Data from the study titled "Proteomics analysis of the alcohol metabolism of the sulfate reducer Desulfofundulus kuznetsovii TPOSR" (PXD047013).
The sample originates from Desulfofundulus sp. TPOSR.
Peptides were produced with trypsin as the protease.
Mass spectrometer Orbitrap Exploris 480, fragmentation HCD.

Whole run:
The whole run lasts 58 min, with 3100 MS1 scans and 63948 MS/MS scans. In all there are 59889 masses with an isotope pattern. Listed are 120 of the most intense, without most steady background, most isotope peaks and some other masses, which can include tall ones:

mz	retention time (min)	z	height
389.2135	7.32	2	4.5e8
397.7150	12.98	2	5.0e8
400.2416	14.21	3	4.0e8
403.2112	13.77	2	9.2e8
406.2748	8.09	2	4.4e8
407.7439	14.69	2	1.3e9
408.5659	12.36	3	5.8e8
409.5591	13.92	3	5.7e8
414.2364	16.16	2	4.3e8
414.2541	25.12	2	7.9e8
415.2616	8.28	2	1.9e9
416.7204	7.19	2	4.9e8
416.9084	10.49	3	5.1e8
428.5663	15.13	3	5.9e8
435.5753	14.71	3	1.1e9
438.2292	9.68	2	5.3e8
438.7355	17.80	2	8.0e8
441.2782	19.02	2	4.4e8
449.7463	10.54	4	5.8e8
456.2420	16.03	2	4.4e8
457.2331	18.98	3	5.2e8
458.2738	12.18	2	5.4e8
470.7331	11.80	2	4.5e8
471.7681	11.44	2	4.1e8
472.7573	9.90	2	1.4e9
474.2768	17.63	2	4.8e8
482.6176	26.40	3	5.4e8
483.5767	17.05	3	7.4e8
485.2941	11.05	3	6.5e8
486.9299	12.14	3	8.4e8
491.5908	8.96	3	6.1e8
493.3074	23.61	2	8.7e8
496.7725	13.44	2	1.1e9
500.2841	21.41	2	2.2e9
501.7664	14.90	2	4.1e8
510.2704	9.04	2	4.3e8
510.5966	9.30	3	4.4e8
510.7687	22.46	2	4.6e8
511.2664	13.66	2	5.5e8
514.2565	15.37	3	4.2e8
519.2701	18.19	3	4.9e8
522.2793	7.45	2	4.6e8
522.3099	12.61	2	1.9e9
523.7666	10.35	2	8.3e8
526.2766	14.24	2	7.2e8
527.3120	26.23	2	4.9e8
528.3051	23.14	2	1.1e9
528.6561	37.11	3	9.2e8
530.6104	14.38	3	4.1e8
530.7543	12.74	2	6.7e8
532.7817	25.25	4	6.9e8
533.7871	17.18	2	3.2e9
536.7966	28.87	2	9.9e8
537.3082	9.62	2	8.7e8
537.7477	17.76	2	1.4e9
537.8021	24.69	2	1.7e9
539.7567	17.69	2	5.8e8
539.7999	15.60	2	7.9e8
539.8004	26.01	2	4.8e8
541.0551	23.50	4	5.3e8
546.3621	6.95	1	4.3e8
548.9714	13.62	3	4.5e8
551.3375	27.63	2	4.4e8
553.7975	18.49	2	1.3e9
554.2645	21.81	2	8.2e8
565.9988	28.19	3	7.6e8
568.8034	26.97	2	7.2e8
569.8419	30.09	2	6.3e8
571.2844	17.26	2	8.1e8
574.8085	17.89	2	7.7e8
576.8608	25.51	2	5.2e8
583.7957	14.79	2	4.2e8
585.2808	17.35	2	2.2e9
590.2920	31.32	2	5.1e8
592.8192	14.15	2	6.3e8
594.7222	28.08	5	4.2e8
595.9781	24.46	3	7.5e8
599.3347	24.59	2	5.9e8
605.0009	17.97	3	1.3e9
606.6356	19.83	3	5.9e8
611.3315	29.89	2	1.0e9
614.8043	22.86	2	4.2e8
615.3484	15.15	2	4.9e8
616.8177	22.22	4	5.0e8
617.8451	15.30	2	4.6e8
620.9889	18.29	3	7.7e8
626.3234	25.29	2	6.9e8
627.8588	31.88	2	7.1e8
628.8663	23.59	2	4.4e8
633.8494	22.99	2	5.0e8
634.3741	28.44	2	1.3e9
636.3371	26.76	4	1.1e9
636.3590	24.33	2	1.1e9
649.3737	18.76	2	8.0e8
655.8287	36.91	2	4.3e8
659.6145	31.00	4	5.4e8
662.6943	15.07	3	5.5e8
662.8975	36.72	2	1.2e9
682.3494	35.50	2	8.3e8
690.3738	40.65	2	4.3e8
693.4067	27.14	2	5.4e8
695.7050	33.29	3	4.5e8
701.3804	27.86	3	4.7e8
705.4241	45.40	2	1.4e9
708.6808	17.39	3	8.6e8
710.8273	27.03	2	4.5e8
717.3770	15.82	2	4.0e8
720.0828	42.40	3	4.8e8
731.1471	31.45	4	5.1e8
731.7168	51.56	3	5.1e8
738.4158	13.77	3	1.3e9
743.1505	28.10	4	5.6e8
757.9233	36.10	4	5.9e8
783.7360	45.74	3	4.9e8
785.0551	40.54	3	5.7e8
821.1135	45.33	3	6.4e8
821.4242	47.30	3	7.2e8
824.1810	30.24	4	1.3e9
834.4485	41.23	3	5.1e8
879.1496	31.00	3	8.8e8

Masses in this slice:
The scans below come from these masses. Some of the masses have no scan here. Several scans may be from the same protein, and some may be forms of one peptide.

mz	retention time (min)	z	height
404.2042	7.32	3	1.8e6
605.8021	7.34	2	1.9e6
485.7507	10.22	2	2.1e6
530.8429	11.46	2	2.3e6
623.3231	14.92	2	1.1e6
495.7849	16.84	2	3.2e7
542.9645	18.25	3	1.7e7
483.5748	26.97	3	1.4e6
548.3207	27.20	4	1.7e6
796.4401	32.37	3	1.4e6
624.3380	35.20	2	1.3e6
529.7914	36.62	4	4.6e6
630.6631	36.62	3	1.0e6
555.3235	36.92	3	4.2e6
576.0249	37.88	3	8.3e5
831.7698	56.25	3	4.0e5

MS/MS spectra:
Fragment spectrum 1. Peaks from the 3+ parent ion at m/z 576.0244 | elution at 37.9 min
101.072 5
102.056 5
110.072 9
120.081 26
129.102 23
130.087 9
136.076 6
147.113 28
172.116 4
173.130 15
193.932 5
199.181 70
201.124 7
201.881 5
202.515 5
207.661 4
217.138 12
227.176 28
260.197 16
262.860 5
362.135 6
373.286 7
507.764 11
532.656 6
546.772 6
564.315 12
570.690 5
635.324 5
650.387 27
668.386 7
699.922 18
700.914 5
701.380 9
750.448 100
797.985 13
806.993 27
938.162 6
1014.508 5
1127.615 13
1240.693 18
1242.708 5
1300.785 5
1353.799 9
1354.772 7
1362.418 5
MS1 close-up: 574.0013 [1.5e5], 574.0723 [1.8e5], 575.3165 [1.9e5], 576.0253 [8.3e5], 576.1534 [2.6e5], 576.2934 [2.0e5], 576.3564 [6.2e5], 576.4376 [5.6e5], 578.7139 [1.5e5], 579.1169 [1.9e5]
What each peak is:
m/z 147.113: y1
m/z 260.197: y2
m/z 373.286: y3
m/z 650.387: y11++
m/z 699.922: y12++
m/z 750.448: y13++
m/z 806.993: y14++
m/z 227.176: b2
m/z 1240.693: b11
m/z 129.102: y1-H2O
m/z 130.087: y1-NH3
m/z 797.985: y14-H2O++
m/z 668.386: b12-H2O++
m/z 199.181: a2
m/z 173.130: internal-TV-CO
m/z 201.124: internal-TV
m/z 101.072: immonium Q
m/z 102.056: immonium E
Match: ILTVSEALRQELLIK
Posterior probability: 0.99
From: Glycosyltransferase involved in cell wall bisynthesis (SAMN02745219_02528, A0A1M6J6Q0, Desulfofundulus thermosubterraneus)

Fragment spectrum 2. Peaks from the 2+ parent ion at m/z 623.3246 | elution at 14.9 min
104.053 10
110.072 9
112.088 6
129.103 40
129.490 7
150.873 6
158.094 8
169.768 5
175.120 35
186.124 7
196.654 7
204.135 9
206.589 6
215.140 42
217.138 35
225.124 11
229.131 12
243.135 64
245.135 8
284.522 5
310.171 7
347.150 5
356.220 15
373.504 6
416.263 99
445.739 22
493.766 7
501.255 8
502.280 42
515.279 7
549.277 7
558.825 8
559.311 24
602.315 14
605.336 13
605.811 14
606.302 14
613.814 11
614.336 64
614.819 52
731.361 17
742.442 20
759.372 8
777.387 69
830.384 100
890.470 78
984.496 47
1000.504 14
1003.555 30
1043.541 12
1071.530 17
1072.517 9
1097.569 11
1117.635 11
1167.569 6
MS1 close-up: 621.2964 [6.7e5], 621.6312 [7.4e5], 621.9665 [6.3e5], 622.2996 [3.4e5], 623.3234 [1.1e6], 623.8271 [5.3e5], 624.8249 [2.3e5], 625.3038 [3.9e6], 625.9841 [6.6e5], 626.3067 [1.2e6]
What each peak is:
m/z 175.120: y1
m/z 416.263: y4
m/z 602.315: y6
m/z 731.361: y7
m/z 501.255: y10++
m/z 245.135: b2
m/z 515.279: b5
m/z 830.384: b8
m/z 1000.504: b10
m/z 1071.530: b11
m/z 158.094: y1-NH3
m/z 229.131: y2-NH3
m/z 984.496: y10-NH3
m/z 1097.569: y11-NH3
m/z 217.138: a2
m/z 1043.541: a11
m/z 614.819: p-NH3++
m/z 104.053: immonium M
m/z 112.088: immonium R-NH3
Match: MLGGREADGLAR
Posterior probability: 0.99
From: DNA repair protein RecN (SAMN02745219_02221, A0A1M6I6M8, Desulfofundulus thermosubterraneus)

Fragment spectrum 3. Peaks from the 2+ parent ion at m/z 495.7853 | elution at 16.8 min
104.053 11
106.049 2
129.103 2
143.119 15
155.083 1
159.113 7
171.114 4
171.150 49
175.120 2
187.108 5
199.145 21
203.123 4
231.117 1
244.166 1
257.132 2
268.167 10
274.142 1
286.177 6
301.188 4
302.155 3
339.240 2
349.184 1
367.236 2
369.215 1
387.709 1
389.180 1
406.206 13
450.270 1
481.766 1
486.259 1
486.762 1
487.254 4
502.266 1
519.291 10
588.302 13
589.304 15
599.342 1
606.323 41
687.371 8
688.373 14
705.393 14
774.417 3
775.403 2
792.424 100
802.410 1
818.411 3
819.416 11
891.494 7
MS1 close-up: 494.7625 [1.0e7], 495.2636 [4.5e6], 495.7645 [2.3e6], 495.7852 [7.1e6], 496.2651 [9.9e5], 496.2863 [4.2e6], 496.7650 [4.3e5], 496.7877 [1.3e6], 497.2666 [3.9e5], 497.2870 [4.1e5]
What each peak is:
m/z 175.120: y1
m/z 349.184: y3
m/z 406.206: y4
m/z 519.291: y5
m/z 606.323: y6
m/z 705.393: y7
m/z 792.424: y8
m/z 891.494: y9
m/z 199.145: b2
m/z 286.177: b3
m/z 389.180: y4-NH3
m/z 502.266: y5-NH3
m/z 774.417: y8-H2O
m/z 775.403: y8-NH3
m/z 387.709: y8-H2O++
m/z 268.167: b3-H2O
m/z 367.236: b4-H2O
m/z 171.150: a2
m/z 143.119: internal-LG-CO
m/z 159.113: internal-VS-CO
m/z 171.114: internal-LG
m/z 187.108: internal-VS
m/z 274.142: internal-SVS
Match: VVSVSLGSSR
Posterior probability: 0.99
From: Quinate 5-dehydrogenase (SAMN02745219_02477, A0A1M6J0P5, Desulfofundulus thermosubterraneus)

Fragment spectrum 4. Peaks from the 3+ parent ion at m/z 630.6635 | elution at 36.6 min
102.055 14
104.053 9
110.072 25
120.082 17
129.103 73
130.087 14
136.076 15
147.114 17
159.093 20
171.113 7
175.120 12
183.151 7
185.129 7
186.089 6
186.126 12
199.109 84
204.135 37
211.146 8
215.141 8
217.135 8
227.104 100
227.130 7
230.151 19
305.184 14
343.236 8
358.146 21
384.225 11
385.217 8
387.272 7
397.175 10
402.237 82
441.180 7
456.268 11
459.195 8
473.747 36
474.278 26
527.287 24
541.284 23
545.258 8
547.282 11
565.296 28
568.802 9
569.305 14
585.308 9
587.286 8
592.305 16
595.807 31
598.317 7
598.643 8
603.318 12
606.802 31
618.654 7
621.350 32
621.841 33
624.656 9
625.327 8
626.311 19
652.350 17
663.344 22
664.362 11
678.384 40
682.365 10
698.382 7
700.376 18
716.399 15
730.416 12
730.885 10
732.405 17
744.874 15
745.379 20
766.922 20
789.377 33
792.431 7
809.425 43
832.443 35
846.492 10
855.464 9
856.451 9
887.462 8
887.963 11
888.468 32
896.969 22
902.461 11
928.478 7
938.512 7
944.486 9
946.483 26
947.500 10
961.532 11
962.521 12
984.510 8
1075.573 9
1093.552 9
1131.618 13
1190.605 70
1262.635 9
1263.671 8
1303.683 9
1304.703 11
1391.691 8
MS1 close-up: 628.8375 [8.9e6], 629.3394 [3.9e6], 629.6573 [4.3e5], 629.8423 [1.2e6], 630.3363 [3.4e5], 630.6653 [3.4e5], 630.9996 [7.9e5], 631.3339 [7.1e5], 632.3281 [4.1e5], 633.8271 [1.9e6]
What each peak is:
m/z 147.114: y1
m/z 204.135: y2
m/z 305.184: y3
m/z 402.237: y4
m/z 565.296: y5
m/z 678.384: y6
m/z 809.425: y7
m/z 946.483: y8
m/z 473.747: y8++
m/z 1093.552: y9
m/z 547.282: y9++
m/z 1190.605: y10
m/z 595.807: y10++
m/z 1303.683: y11
m/z 652.350: y11++
m/z 716.399: y12++
m/z 766.922: y13++
m/z 832.443: y14++
m/z 896.969: y15++
m/z 227.104: b2
m/z 358.146: b3
m/z 459.195: b4
m/z 587.286: b5
m/z 700.376: b6
m/z 944.486: b8
m/z 541.284: b9++
m/z 606.802: b10++
m/z 663.344: b11++
m/z 744.874: b12++
m/z 129.103: y1-H2O
m/z 130.087: y1-NH3
m/z 186.126: y2-H2O
m/z 384.225: y4-H2O
m/z 928.478: y8-H2O
m/z 887.963: y15-H2O++
m/z 441.180: b4-H2O
m/z 682.365: b6-H2O
m/z 199.109: a2
m/z 624.656: p-H2O+++
m/z 183.151: internal-LP-CO
m/z 211.146: internal-LP
m/z 230.151: internal-TK
m/z 343.236: internal-TKL
m/z 474.278: internal-MTKL
m/z 545.258: internal-HMLY
m/z 626.311: internal-PFHML
m/z 789.377: internal-PFHMLY
m/z 102.055: immonium E
m/z 104.053: immonium M
m/z 110.072: immonium H
m/z 120.082: immonium F
m/z 136.076: immonium Y
m/z 745.379: b12++ M+1
Match: PEMTKLPFHMLYPTGK
Posterior probability: 0.99
From: Quinate 5-dehydrogenase (SAMN02745219_02477, A0A1M6J0P5, Desulfofundulus thermosubterraneus)

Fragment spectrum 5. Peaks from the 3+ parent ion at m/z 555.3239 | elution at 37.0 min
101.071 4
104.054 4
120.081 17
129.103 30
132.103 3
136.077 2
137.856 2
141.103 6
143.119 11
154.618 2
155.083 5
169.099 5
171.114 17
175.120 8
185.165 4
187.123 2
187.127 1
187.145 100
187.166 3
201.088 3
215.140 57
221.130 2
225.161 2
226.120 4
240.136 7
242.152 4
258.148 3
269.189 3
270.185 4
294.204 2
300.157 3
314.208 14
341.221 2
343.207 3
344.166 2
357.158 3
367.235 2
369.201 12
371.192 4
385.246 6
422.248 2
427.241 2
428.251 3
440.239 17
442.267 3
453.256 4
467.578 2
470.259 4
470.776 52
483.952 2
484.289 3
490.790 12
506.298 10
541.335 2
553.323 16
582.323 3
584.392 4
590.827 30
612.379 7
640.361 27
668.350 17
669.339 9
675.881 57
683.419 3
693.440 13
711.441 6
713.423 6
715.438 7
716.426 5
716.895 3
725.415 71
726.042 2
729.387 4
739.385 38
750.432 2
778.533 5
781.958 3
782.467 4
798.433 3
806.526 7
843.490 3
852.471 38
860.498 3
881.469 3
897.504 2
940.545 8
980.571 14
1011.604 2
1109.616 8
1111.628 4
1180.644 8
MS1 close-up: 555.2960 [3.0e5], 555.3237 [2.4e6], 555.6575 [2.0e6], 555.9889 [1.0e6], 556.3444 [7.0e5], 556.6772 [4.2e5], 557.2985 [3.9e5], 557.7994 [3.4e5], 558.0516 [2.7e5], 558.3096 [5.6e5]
What each peak is:
m/z 175.120: y1
m/z 369.201: y3
m/z 440.239: y4
m/z 553.323: y5
m/z 668.350: y6
m/z 739.385: y7
m/z 852.471: y8
m/z 980.571: y9
m/z 490.790: y9++
m/z 1109.616: y10
m/z 1180.644: y11
m/z 590.827: y11++
m/z 640.361: y12++
m/z 675.881: y13++
m/z 725.415: y14++
m/z 781.958: y15++
m/z 215.140: b2
m/z 314.208: b3
m/z 385.246: b4
m/z 1111.628: b11
m/z 716.895: y14-NH3++
m/z 367.235: b4-H2O
m/z 187.145: a2
m/z 143.119: internal-VA-CO
m/z 171.114: internal-VA
m/z 201.088: internal-AE
m/z 240.136: internal-EK-H2O
m/z 242.152: internal-AVA
m/z 258.148: internal-EK
m/z 270.185: internal-VAV
m/z 300.157: internal-VAE
m/z 341.221: internal-VAVA
m/z 371.192: internal-AVAE
m/z 428.251: internal-VAEK
m/z 442.267: internal-AEKL
m/z 782.467: y15++ M+1
Match: TLVAVAEKLADIAGHR
Posterior probability: 0.99
From: DNA repair protein RecN (SAMN02745219_02221, A0A1M6I6M8, Desulfofundulus thermosubterraneus)

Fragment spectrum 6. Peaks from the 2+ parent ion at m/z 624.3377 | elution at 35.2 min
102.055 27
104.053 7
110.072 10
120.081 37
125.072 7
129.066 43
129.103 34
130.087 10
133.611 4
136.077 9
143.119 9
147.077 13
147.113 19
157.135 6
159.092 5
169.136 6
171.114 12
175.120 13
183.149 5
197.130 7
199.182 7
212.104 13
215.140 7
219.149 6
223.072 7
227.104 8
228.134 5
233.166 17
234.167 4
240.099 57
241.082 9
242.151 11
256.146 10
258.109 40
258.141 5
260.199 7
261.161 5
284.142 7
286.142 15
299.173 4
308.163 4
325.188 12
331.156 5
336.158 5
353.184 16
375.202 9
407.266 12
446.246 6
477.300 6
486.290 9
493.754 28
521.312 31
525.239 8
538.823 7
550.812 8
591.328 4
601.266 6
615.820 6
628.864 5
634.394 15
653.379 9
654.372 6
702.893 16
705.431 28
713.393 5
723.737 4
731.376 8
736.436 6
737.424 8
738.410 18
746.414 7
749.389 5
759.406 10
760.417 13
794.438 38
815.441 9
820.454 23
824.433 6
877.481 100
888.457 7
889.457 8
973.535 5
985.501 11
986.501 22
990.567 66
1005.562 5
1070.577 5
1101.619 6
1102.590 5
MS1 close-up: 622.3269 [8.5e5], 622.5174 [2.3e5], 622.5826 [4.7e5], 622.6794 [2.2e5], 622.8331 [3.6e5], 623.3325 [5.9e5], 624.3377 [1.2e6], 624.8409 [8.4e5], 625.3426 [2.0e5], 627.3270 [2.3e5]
What each peak is:
m/z 147.113: y1
m/z 260.199: y2
m/z 407.266: y3
m/z 521.312: y4
m/z 634.394: y5
m/z 705.431: y6
m/z 820.454: y7
m/z 877.481: y8
m/z 990.567: y9
m/z 258.109: b2
m/z 129.103: y1-H2O
m/z 130.087: y1-NH3
m/z 973.535: y9-NH3
m/z 550.812: y10-H2O++
m/z 240.099: b2-H2O
m/z 241.082: b2-NH3
m/z 353.184: b3-H2O
m/z 102.055: a1
m/z 615.820: p-NH3++
m/z 143.119: internal-LG-CO
m/z 171.114: internal-LG
m/z 228.134: internal-IN
m/z 233.166: internal-FL-CO
m/z 242.151: internal-QL
m/z 261.161: internal-FL
m/z 286.142: internal-LGD
m/z 299.173: internal-QLG
m/z 375.202: internal-INF
m/z 120.081: immonium F
m/z 234.167: internal-FL-CO M+1
Match: EQLGDAINFLK
Posterior probability: 0.99
From: Elongation factor P (efp, A0A1M6GIG3, Desulfofundulus thermosubterraneus)

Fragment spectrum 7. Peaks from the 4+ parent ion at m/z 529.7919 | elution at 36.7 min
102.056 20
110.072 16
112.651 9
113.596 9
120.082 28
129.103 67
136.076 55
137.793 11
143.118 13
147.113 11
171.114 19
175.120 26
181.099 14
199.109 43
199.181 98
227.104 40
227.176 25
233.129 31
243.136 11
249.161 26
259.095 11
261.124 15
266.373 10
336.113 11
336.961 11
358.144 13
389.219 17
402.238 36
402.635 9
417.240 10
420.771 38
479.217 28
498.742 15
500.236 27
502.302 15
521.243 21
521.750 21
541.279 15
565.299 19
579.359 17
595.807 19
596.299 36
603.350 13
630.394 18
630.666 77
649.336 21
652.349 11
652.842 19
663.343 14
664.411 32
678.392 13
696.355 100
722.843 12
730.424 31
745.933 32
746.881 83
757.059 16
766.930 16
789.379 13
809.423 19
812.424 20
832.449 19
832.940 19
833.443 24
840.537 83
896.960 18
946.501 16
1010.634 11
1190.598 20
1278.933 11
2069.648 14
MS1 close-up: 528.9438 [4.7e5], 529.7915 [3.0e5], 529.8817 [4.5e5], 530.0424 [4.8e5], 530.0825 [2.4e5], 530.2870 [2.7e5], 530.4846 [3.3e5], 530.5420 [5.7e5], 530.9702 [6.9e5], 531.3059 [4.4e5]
Relative to scan 4, the neutral mass is about 226.17 Da heavier. The two peak together, so the shorter may have broken off the longer in the ion source. The peaks in common include scan 4's y6, y7, y10, y10++, y11++, y13++, y14++ and y15++.
What each peak is:
m/z 147.113: y1
m/z 402.238: y4
m/z 565.299: y5
m/z 678.392: y6
m/z 809.423: y7
m/z 1190.598: y10
m/z 595.807: y10++
m/z 652.349: y11++
m/z 766.930: y13++
m/z 832.449: y14++
m/z 896.960: y15++
m/z 630.666: y16+++
m/z 227.176: b2
m/z 129.103: y1-H2O
m/z 199.181: a2
m/z 358.144: internal-PEM
m/z 789.379: internal-PFHMLY
m/z 102.056: immonium E
m/z 110.072: immonium H
m/z 120.082: immonium F
m/z 136.076: immonium Y
Match: LLPEMTKLPFHMLYPTGK
Posterior probability: 0.99
From: Quinate 5-dehydrogenase (SAMN02745219_02477, A0A1M6J0P5, Desulfofundulus thermosubterraneus)

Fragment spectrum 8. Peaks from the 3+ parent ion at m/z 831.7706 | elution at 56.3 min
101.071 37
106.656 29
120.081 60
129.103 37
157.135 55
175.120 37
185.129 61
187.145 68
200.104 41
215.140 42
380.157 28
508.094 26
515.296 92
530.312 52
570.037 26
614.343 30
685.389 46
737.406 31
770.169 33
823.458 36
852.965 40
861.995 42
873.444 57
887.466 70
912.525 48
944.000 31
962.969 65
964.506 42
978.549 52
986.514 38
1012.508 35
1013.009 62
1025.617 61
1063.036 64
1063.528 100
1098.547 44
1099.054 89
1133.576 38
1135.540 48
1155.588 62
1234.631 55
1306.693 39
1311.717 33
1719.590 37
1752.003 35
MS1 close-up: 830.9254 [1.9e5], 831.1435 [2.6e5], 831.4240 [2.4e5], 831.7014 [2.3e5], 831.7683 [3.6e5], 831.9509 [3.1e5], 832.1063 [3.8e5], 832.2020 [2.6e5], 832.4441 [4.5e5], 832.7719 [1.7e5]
What each peak is:
m/z 175.120: y1
m/z 530.312: y6
m/z 873.444: y9
m/z 1135.540: y11
m/z 962.969: y18++
m/z 1012.508: y19++
m/z 1063.036: y20++
m/z 1098.547: y21++
m/z 185.129: b2
m/z 157.135: a2
m/z 120.081: immonium F
m/z 1013.009: y19++ M+1
m/z 1099.054: y21++ M+1
Match: AILATVDELPTLVFDEVDAGIGGR and a sodium ion in place of a proton (+21.982 Da), position not fixed by the fragments
Posterior probability: 0.40
Runners-up: something unlisted, probability 0.60
From: DNA repair protein RecN (SAMN02745219_02221, A0A1M6I6M8, Desulfofundulus thermosubterraneus), if the peptide is right

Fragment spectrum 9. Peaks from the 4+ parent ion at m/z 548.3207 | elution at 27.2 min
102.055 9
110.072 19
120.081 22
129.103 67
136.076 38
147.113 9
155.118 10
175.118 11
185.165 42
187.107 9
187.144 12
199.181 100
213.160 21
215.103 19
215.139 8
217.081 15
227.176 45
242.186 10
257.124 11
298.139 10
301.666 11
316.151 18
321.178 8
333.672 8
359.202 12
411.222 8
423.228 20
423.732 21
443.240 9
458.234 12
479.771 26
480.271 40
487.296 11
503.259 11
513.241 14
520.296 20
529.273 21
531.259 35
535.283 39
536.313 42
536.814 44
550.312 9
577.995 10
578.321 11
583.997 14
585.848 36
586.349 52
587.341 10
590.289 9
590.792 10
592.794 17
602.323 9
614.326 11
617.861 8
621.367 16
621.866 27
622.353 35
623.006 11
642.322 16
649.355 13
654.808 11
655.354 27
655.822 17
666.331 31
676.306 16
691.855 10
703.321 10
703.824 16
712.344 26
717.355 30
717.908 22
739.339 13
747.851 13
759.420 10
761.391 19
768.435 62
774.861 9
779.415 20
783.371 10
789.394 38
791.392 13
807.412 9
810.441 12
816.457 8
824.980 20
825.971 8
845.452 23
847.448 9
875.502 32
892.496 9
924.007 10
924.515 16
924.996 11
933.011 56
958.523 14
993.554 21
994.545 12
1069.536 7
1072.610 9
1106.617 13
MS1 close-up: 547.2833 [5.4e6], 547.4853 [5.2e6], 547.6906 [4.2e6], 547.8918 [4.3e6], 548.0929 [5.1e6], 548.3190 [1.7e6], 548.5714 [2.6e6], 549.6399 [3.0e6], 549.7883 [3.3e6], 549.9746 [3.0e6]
What each peak is:
m/z 147.113: y1
m/z 321.178: y3
m/z 458.234: y4
m/z 529.273: y5
m/z 666.331: y6
m/z 333.672: y6++
m/z 779.415: y7
m/z 892.496: y8
m/z 993.554: y9
m/z 1106.617: y10
m/z 617.861: y11++
m/z 717.908: y13++
m/z 768.435: y14++
m/z 824.980: y15++
m/z 550.312: y15+++
m/z 875.502: y16++
m/z 583.997: y16+++
m/z 933.011: y17++
m/z 622.353: y17+++
m/z 655.354: y18+++
m/z 227.176: b2
m/z 129.103: y1-H2O
m/z 761.391: y7-H2O
m/z 759.420: y14-H2O++
m/z 816.457: y15-NH3++
m/z 924.007: y17-H2O++
m/z 924.515: y17-NH3++
m/z 199.181: a2
m/z 298.139: internal-VDT-H2O
m/z 316.151: internal-VDT
m/z 102.055: immonium E
m/z 110.072: immonium H
Match: ILVDTLTAEKITILHAHSSK
Posterior probability: 0.99
From: Glycosyltransferase involved in cell wall bisynthesis (SAMN02745219_02528, A0A1M6J6Q0, Desulfofundulus thermosubterraneus)
Likely co-fragmented peptide: RPDGSYIKFDENAAVIIKDDKSPR (5+, m/z 547.69): y1 175.118, y3 359.202, y4 487.296, b5 513.241, y5 602.323, b6 676.306, y6 717.355, b7 789.394, y7 845.452

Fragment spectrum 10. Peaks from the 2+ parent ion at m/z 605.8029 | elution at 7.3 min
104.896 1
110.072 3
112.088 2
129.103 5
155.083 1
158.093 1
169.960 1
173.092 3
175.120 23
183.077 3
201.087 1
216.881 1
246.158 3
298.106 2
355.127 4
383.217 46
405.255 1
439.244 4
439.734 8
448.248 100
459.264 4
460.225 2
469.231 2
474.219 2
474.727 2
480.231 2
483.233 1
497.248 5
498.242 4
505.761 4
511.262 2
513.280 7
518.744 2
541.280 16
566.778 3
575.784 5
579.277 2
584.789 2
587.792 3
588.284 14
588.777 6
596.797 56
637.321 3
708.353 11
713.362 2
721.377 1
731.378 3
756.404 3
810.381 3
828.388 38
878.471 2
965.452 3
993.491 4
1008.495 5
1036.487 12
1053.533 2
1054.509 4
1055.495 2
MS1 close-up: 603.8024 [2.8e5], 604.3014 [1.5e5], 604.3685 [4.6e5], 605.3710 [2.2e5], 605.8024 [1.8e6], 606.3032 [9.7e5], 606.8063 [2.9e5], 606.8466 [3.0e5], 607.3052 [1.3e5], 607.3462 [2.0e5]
What each peak is:
m/z 175.120: y1
m/z 246.158: y2
m/z 383.217: y3
m/z 498.242: y4
m/z 448.248: y8++
m/z 505.761: y9++
m/z 541.280: y10++
m/z 201.087: b2
m/z 713.362: b7
m/z 828.388: b8
m/z 965.452: b9
m/z 483.233: b9++
m/z 1036.487: b10
m/z 518.744: b10++
m/z 158.093: y1-NH3
m/z 480.231: y4-H2O
m/z 637.321: y5-NH3
m/z 708.353: y6-NH3
m/z 878.471: y8-NH3
m/z 439.244: y8-H2O++
m/z 439.734: y8-NH3++
m/z 993.491: y9-NH3
m/z 497.248: y9-NH3++
m/z 183.077: b2-H2O
m/z 298.106: b3-H2O
m/z 355.127: b4-H2O
m/z 810.381: b8-H2O
m/z 474.219: b9-H2O++
m/z 173.092: a2
m/z 1008.495: a10
m/z 596.797: p-H2O++
m/z 110.072: immonium H
m/z 112.088: immonium R-NH3
Match: EADGLARDHAR
Posterior probability: 0.99
From: DNA repair protein RecN (SAMN02745219_02221, A0A1M6I6M8, Desulfofundulus thermosubterraneus)

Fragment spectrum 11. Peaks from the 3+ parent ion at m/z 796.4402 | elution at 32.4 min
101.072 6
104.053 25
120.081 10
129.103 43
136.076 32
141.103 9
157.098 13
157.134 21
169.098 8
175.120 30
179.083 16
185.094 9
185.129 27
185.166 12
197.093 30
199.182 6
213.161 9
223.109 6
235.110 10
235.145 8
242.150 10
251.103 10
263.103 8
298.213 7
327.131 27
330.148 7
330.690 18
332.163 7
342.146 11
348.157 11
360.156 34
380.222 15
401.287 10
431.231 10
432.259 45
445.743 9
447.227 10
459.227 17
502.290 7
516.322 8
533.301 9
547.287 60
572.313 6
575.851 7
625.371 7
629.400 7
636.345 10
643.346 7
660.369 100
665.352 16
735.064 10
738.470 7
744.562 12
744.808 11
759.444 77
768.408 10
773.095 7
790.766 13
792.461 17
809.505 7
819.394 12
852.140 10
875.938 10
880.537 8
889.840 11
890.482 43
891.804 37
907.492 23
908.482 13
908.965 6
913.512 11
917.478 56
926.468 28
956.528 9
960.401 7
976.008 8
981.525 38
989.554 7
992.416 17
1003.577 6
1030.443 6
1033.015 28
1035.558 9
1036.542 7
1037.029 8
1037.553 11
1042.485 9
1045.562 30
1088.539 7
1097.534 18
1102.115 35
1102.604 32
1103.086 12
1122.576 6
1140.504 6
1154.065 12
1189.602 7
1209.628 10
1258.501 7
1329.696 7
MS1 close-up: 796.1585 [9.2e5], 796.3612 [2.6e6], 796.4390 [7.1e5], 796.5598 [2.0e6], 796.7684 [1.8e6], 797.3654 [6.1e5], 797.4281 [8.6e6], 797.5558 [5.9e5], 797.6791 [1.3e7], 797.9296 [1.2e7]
What each peak is:
m/z 175.120: y1
m/z 401.287: y3
m/z 516.322: y4
m/z 629.400: y5
m/z 792.461: y6
m/z 907.492: y7
m/z 1035.558: y8
m/z 1122.576: y9
m/z 1209.628: y10
m/z 917.478: y15++
m/z 981.525: y16++
m/z 1045.562: y17++
m/z 735.064: y18+++
m/z 185.129: b2
m/z 298.213: b3
m/z 533.301: b9++
m/z 445.743: y7-NH3++
m/z 908.482: y15-H2O++
m/z 908.965: y15-NH3++
m/z 1036.542: y17-H2O++
m/z 1037.029: y17-NH3++
m/z 157.134: a2
m/z 790.766: p-NH3+++
m/z 101.072: immonium Q
m/z 136.076: immonium Y
Match: ALLQKPREEISSQDYLDLLR
Posterior probability: 0.99
From: Quinate 5-dehydrogenase (SAMN02745219_02477, A0A1M6J0P5, Desulfofundulus thermosubterraneus)

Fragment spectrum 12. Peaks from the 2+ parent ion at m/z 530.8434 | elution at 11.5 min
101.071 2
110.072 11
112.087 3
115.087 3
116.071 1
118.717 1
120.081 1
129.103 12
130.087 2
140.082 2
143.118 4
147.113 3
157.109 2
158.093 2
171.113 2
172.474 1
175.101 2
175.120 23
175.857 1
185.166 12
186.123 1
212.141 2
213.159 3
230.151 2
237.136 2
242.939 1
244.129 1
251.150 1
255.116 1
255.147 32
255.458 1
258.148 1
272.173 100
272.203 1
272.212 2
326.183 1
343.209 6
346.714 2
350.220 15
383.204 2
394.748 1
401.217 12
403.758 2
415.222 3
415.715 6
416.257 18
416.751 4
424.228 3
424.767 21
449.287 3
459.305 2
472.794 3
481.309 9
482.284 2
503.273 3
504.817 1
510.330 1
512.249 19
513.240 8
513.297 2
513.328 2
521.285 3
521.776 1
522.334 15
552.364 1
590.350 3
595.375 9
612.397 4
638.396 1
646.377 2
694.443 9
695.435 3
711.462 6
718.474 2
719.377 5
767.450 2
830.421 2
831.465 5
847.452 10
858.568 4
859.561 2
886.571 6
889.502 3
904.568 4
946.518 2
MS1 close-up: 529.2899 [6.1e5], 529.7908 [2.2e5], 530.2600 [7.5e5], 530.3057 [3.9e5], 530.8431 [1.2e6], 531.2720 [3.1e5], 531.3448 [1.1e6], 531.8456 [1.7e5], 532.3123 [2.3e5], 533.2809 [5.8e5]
What each peak is:
m/z 175.120: y1
m/z 343.209: y3
m/z 612.397: y5
m/z 711.462: y6
m/z 424.767: y7++
m/z 481.309: y8++
m/z 213.159: b2
m/z 350.220: b3
m/z 449.287: b4
m/z 718.474: b6
m/z 886.571: b8
m/z 157.109: y1-H2O
m/z 158.093: y1-NH3
m/z 326.183: y3-NH3
m/z 482.284: y4-NH3
m/z 595.375: y5-NH3
m/z 694.443: y6-NH3
m/z 416.257: y7-NH3++
m/z 472.794: y8-NH3++
m/z 185.166: a2
m/z 858.568: a8
m/z 522.334: p-NH3++
m/z 110.072: immonium H
m/z 112.087: immonium R-NH3
Match: VLHVIRPAR
Posterior probability: 0.99
From: Glycosyltransferase involved in cell wall bisynthesis (SAMN02745219_02528, A0A1M6J6Q0, Desulfofundulus thermosubterraneus)

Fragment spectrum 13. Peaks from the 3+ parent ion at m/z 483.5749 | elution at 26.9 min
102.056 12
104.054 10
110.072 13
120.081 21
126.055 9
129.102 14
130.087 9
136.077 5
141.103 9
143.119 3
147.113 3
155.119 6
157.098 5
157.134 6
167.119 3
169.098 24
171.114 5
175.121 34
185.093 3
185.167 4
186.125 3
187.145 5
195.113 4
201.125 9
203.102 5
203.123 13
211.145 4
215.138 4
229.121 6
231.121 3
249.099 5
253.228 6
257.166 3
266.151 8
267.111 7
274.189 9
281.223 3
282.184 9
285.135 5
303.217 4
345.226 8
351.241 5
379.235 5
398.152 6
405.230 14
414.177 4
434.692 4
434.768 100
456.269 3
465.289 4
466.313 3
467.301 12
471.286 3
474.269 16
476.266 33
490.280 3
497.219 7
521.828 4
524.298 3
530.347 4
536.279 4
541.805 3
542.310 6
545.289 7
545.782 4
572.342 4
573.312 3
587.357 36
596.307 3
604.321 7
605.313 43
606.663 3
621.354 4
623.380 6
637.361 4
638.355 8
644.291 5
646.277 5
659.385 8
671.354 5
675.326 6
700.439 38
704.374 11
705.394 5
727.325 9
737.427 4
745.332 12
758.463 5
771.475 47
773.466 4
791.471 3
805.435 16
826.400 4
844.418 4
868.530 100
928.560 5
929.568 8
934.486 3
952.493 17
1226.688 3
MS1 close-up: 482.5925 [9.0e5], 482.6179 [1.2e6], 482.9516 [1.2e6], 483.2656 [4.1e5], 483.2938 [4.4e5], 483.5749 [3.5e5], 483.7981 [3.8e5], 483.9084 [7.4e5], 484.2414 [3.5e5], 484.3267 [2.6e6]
What each peak is:
m/z 175.121: y1
m/z 274.189: y2
m/z 405.230: y3
m/z 476.266: y4
m/z 605.313: y5
m/z 704.374: y6
m/z 805.435: y7
m/z 952.493: y8
m/z 545.289: y9++
m/z 675.326: y11++
m/z 231.121: b2
m/z 497.219: b4
m/z 644.291: b5
m/z 745.332: b6
m/z 844.418: b7
m/z 257.166: y2-NH3
m/z 934.486: y8-H2O
m/z 536.279: y9-H2O++
m/z 727.325: b6-H2O
m/z 826.400: b7-H2O
m/z 203.123: a2
m/z 398.152: internal-MEH
m/z 414.177: internal-EHF
m/z 102.056: immonium E
m/z 104.054: immonium M
m/z 110.072: immonium H
m/z 120.081: immonium F
Match: VMEHFTVEAMVR
Posterior probability: 0.99
From: Glycosyltransferase involved in cell wall bisynthesis (SAMN02745219_02528, A0A1M6J6Q0, Desulfofundulus thermosubterraneus)
Likely co-fragmented peptide: TTTTIGLVEGLGKR (3+, m/z 482.62): b2 203.102, y2 303.217, y5 530.347, y6 659.385, y7 758.463, y9 928.560

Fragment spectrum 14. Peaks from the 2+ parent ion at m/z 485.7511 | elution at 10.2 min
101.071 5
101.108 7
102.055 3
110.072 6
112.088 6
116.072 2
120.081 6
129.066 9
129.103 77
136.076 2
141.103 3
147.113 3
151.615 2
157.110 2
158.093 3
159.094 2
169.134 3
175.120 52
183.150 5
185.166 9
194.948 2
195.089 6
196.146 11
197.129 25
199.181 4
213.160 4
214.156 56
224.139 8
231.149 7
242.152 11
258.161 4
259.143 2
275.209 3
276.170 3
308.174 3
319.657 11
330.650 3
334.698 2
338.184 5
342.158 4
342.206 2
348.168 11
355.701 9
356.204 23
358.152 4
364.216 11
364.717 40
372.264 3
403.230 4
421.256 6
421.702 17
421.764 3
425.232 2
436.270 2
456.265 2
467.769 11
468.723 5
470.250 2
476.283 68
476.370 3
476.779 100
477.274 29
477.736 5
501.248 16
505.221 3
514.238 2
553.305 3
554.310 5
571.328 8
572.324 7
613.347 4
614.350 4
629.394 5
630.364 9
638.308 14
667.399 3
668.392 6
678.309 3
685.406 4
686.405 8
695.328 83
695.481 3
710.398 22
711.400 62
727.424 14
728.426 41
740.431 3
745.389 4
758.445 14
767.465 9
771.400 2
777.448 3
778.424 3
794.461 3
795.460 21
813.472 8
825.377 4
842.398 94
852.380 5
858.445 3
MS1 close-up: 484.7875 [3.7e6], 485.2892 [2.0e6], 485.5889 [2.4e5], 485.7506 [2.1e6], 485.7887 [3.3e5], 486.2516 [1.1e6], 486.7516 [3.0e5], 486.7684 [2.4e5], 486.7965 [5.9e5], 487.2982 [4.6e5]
What each peak is:
m/z 175.120: y1
m/z 338.184: y2
m/z 501.248: y3
m/z 638.308: y4
m/z 319.657: y4++
m/z 695.328: y5
m/z 348.168: y5++
m/z 842.398: y6
m/z 421.702: y6++
m/z 276.170: b2
m/z 470.250: b4
m/z 157.110: y1-H2O
m/z 158.093: y1-NH3
m/z 825.377: y6-NH3
m/z 258.161: b2-H2O
m/z 259.143: b2-NH3
m/z 101.108: a1
m/z 342.158: internal-FGH
m/z 358.152: internal-GHY
m/z 505.221: internal-FGHY
m/z 110.072: immonium H
m/z 112.088: immonium R-NH3
m/z 120.081: immonium F
m/z 136.076: immonium Y
Match: KFGHYYR
Posterior probability: 0.99
From: Quinate 5-dehydrogenase (SAMN02745219_02477, A0A1M6J0P5, Desulfofundulus thermosubterraneus)

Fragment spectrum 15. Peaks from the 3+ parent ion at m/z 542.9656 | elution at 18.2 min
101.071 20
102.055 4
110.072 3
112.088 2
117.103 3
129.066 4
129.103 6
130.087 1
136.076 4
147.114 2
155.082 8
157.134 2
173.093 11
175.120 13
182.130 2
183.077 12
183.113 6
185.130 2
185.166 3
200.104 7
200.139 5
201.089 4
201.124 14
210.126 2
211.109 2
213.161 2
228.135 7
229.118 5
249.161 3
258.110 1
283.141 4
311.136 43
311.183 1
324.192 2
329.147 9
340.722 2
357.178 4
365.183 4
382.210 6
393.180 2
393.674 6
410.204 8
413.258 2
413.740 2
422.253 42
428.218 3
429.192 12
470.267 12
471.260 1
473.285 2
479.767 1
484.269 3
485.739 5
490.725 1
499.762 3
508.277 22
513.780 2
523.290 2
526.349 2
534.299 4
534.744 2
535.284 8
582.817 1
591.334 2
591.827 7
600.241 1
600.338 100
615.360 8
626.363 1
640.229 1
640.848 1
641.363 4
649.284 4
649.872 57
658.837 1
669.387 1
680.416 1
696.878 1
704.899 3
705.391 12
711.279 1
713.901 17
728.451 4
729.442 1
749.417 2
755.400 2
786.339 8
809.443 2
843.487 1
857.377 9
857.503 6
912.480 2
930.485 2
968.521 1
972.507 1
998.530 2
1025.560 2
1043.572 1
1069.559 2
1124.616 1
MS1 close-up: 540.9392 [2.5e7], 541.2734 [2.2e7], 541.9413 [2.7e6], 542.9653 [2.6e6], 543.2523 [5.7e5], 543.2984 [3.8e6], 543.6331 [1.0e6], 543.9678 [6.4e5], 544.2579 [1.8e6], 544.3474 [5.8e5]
What each peak is:
m/z 175.120: y1
m/z 340.722: y5++
m/z 422.253: y6++
m/z 479.767: y7++
m/z 508.277: y8++
m/z 600.338: y10++
m/z 649.872: y11++
m/z 713.901: y12++
m/z 749.417: y13++
m/z 201.089: b2
m/z 329.147: b3
m/z 428.218: b4
m/z 526.349: y4-NH3
m/z 413.740: y6-NH3++
m/z 499.762: y8-NH3++
m/z 1069.559: y9-NH3
m/z 535.284: y9-NH3++
m/z 591.334: y10-H2O++
m/z 591.827: y10-NH3++
m/z 641.363: y11-NH3++
m/z 704.899: y12-H2O++
m/z 705.391: y12-NH3++
m/z 183.077: b2-H2O
m/z 311.136: b3-H2O
m/z 410.204: b4-H2O
m/z 523.290: b5-H2O
m/z 102.055: a1
m/z 173.093: a2
m/z 129.066: internal-AG
m/z 157.134: internal-IA-CO
m/z 185.130: internal-IA
m/z 185.166: internal-VI-CO
m/z 200.104: internal-AQ
m/z 200.139: internal-QV-CO
m/z 213.161: internal-VI
m/z 228.135: internal-QV
m/z 357.178: internal-IAGD
m/z 101.071: immonium Q
m/z 110.072: immonium H
m/z 112.088: immonium R-NH3
m/z 136.076: immonium Y
Match: EAQVIAGDYHLVRR
Posterior probability: 0.99
From: Quinate 5-dehydrogenase (SAMN02745219_02477, A0A1M6J0P5, Desulfofundulus thermosubterraneus)

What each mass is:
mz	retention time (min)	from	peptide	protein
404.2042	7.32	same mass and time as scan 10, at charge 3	EADGLARDHAR	DNA repair protein RecN (A0A1M6I6M8)
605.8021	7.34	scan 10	EADGLARDHAR	DNA repair protein RecN (A0A1M6I6M8)
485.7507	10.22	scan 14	KFGHYYR	Quinate 5-dehydrogenase (A0A1M6J0P5)
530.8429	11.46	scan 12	VLHVIRPAR	Glycosyltransferase involved in cell wall bisynthesis (A0A1M6J6Q0)
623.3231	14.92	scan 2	MLGGREADGLAR	DNA repair protein RecN (A0A1M6I6M8)
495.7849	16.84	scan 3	VVSVSLGSSR	Quinate 5-dehydrogenase (A0A1M6J0P5)
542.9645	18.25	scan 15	EAQVIAGDYHLVRR	Quinate 5-dehydrogenase (A0A1M6J0P5)
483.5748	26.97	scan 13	VMEHFTVEAMVR	Glycosyltransferase involved in cell wall bisynthesis (A0A1M6J6Q0)
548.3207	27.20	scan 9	ILVDTLTAEKITILHAHSSK	Glycosyltransferase involved in cell wall bisynthesis (A0A1M6J6Q0)
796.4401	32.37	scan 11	ALLQKPREEISSQDYLDLLR	Quinate 5-dehydrogenase (A0A1M6J0P5)
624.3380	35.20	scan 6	EQLGDAINFLK	efp
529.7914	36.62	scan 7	LLPEMTKLPFHMLYPTGK	Quinate 5-dehydrogenase (A0A1M6J0P5)
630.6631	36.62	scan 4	PEMTKLPFHMLYPTGK	Quinate 5-dehydrogenase (A0A1M6J0P5)
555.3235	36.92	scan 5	TLVAVAEKLADIAGHR	DNA repair protein RecN (A0A1M6I6M8)
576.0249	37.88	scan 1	ILTVSEALRQELLIK	Glycosyltransferase involved in cell wall bisynthesis (A0A1M6J6Q0)
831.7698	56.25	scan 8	AILATVDELPTLVFDEVDAGIGGR, carrying a sodium ion in place of a proton (+21.982 Da) at an undetermined site (only a guess)	DNA repair protein RecN (A0A1M6I6M8), if the peptide is right

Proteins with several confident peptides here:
- Scans 1, 9, 12 and 13: 4 peptides of Glycosyltransferase involved in cell wall bisynthesis (SAMN02745219_02528, A0A1M6J6Q0, Desulfofundulus thermosubterraneus). These scans cover residues 6-14, 75-94, 146-160 and 353-364 of its 399 residues.
- Scans 2, 5 and 10: 3 peptides of DNA repair protein RecN (SAMN02745219_02221, A0A1M6I6M8, Desulfofundulus thermosubterraneus). These scans cover residues 472-487 and 536-551 of its 563 residues. Scan 8 may belong here too.
- Scans 3, 4, 7, 11, 14 and 15: 6 peptides of Quinate 5-dehydrogenase (SAMN02745219_02477, A0A1M6J0P5, Desulfofundulus thermosubterraneus). These scans cover residues 4-13, 169-186, 198-218 and 272-291 of its 303 residues.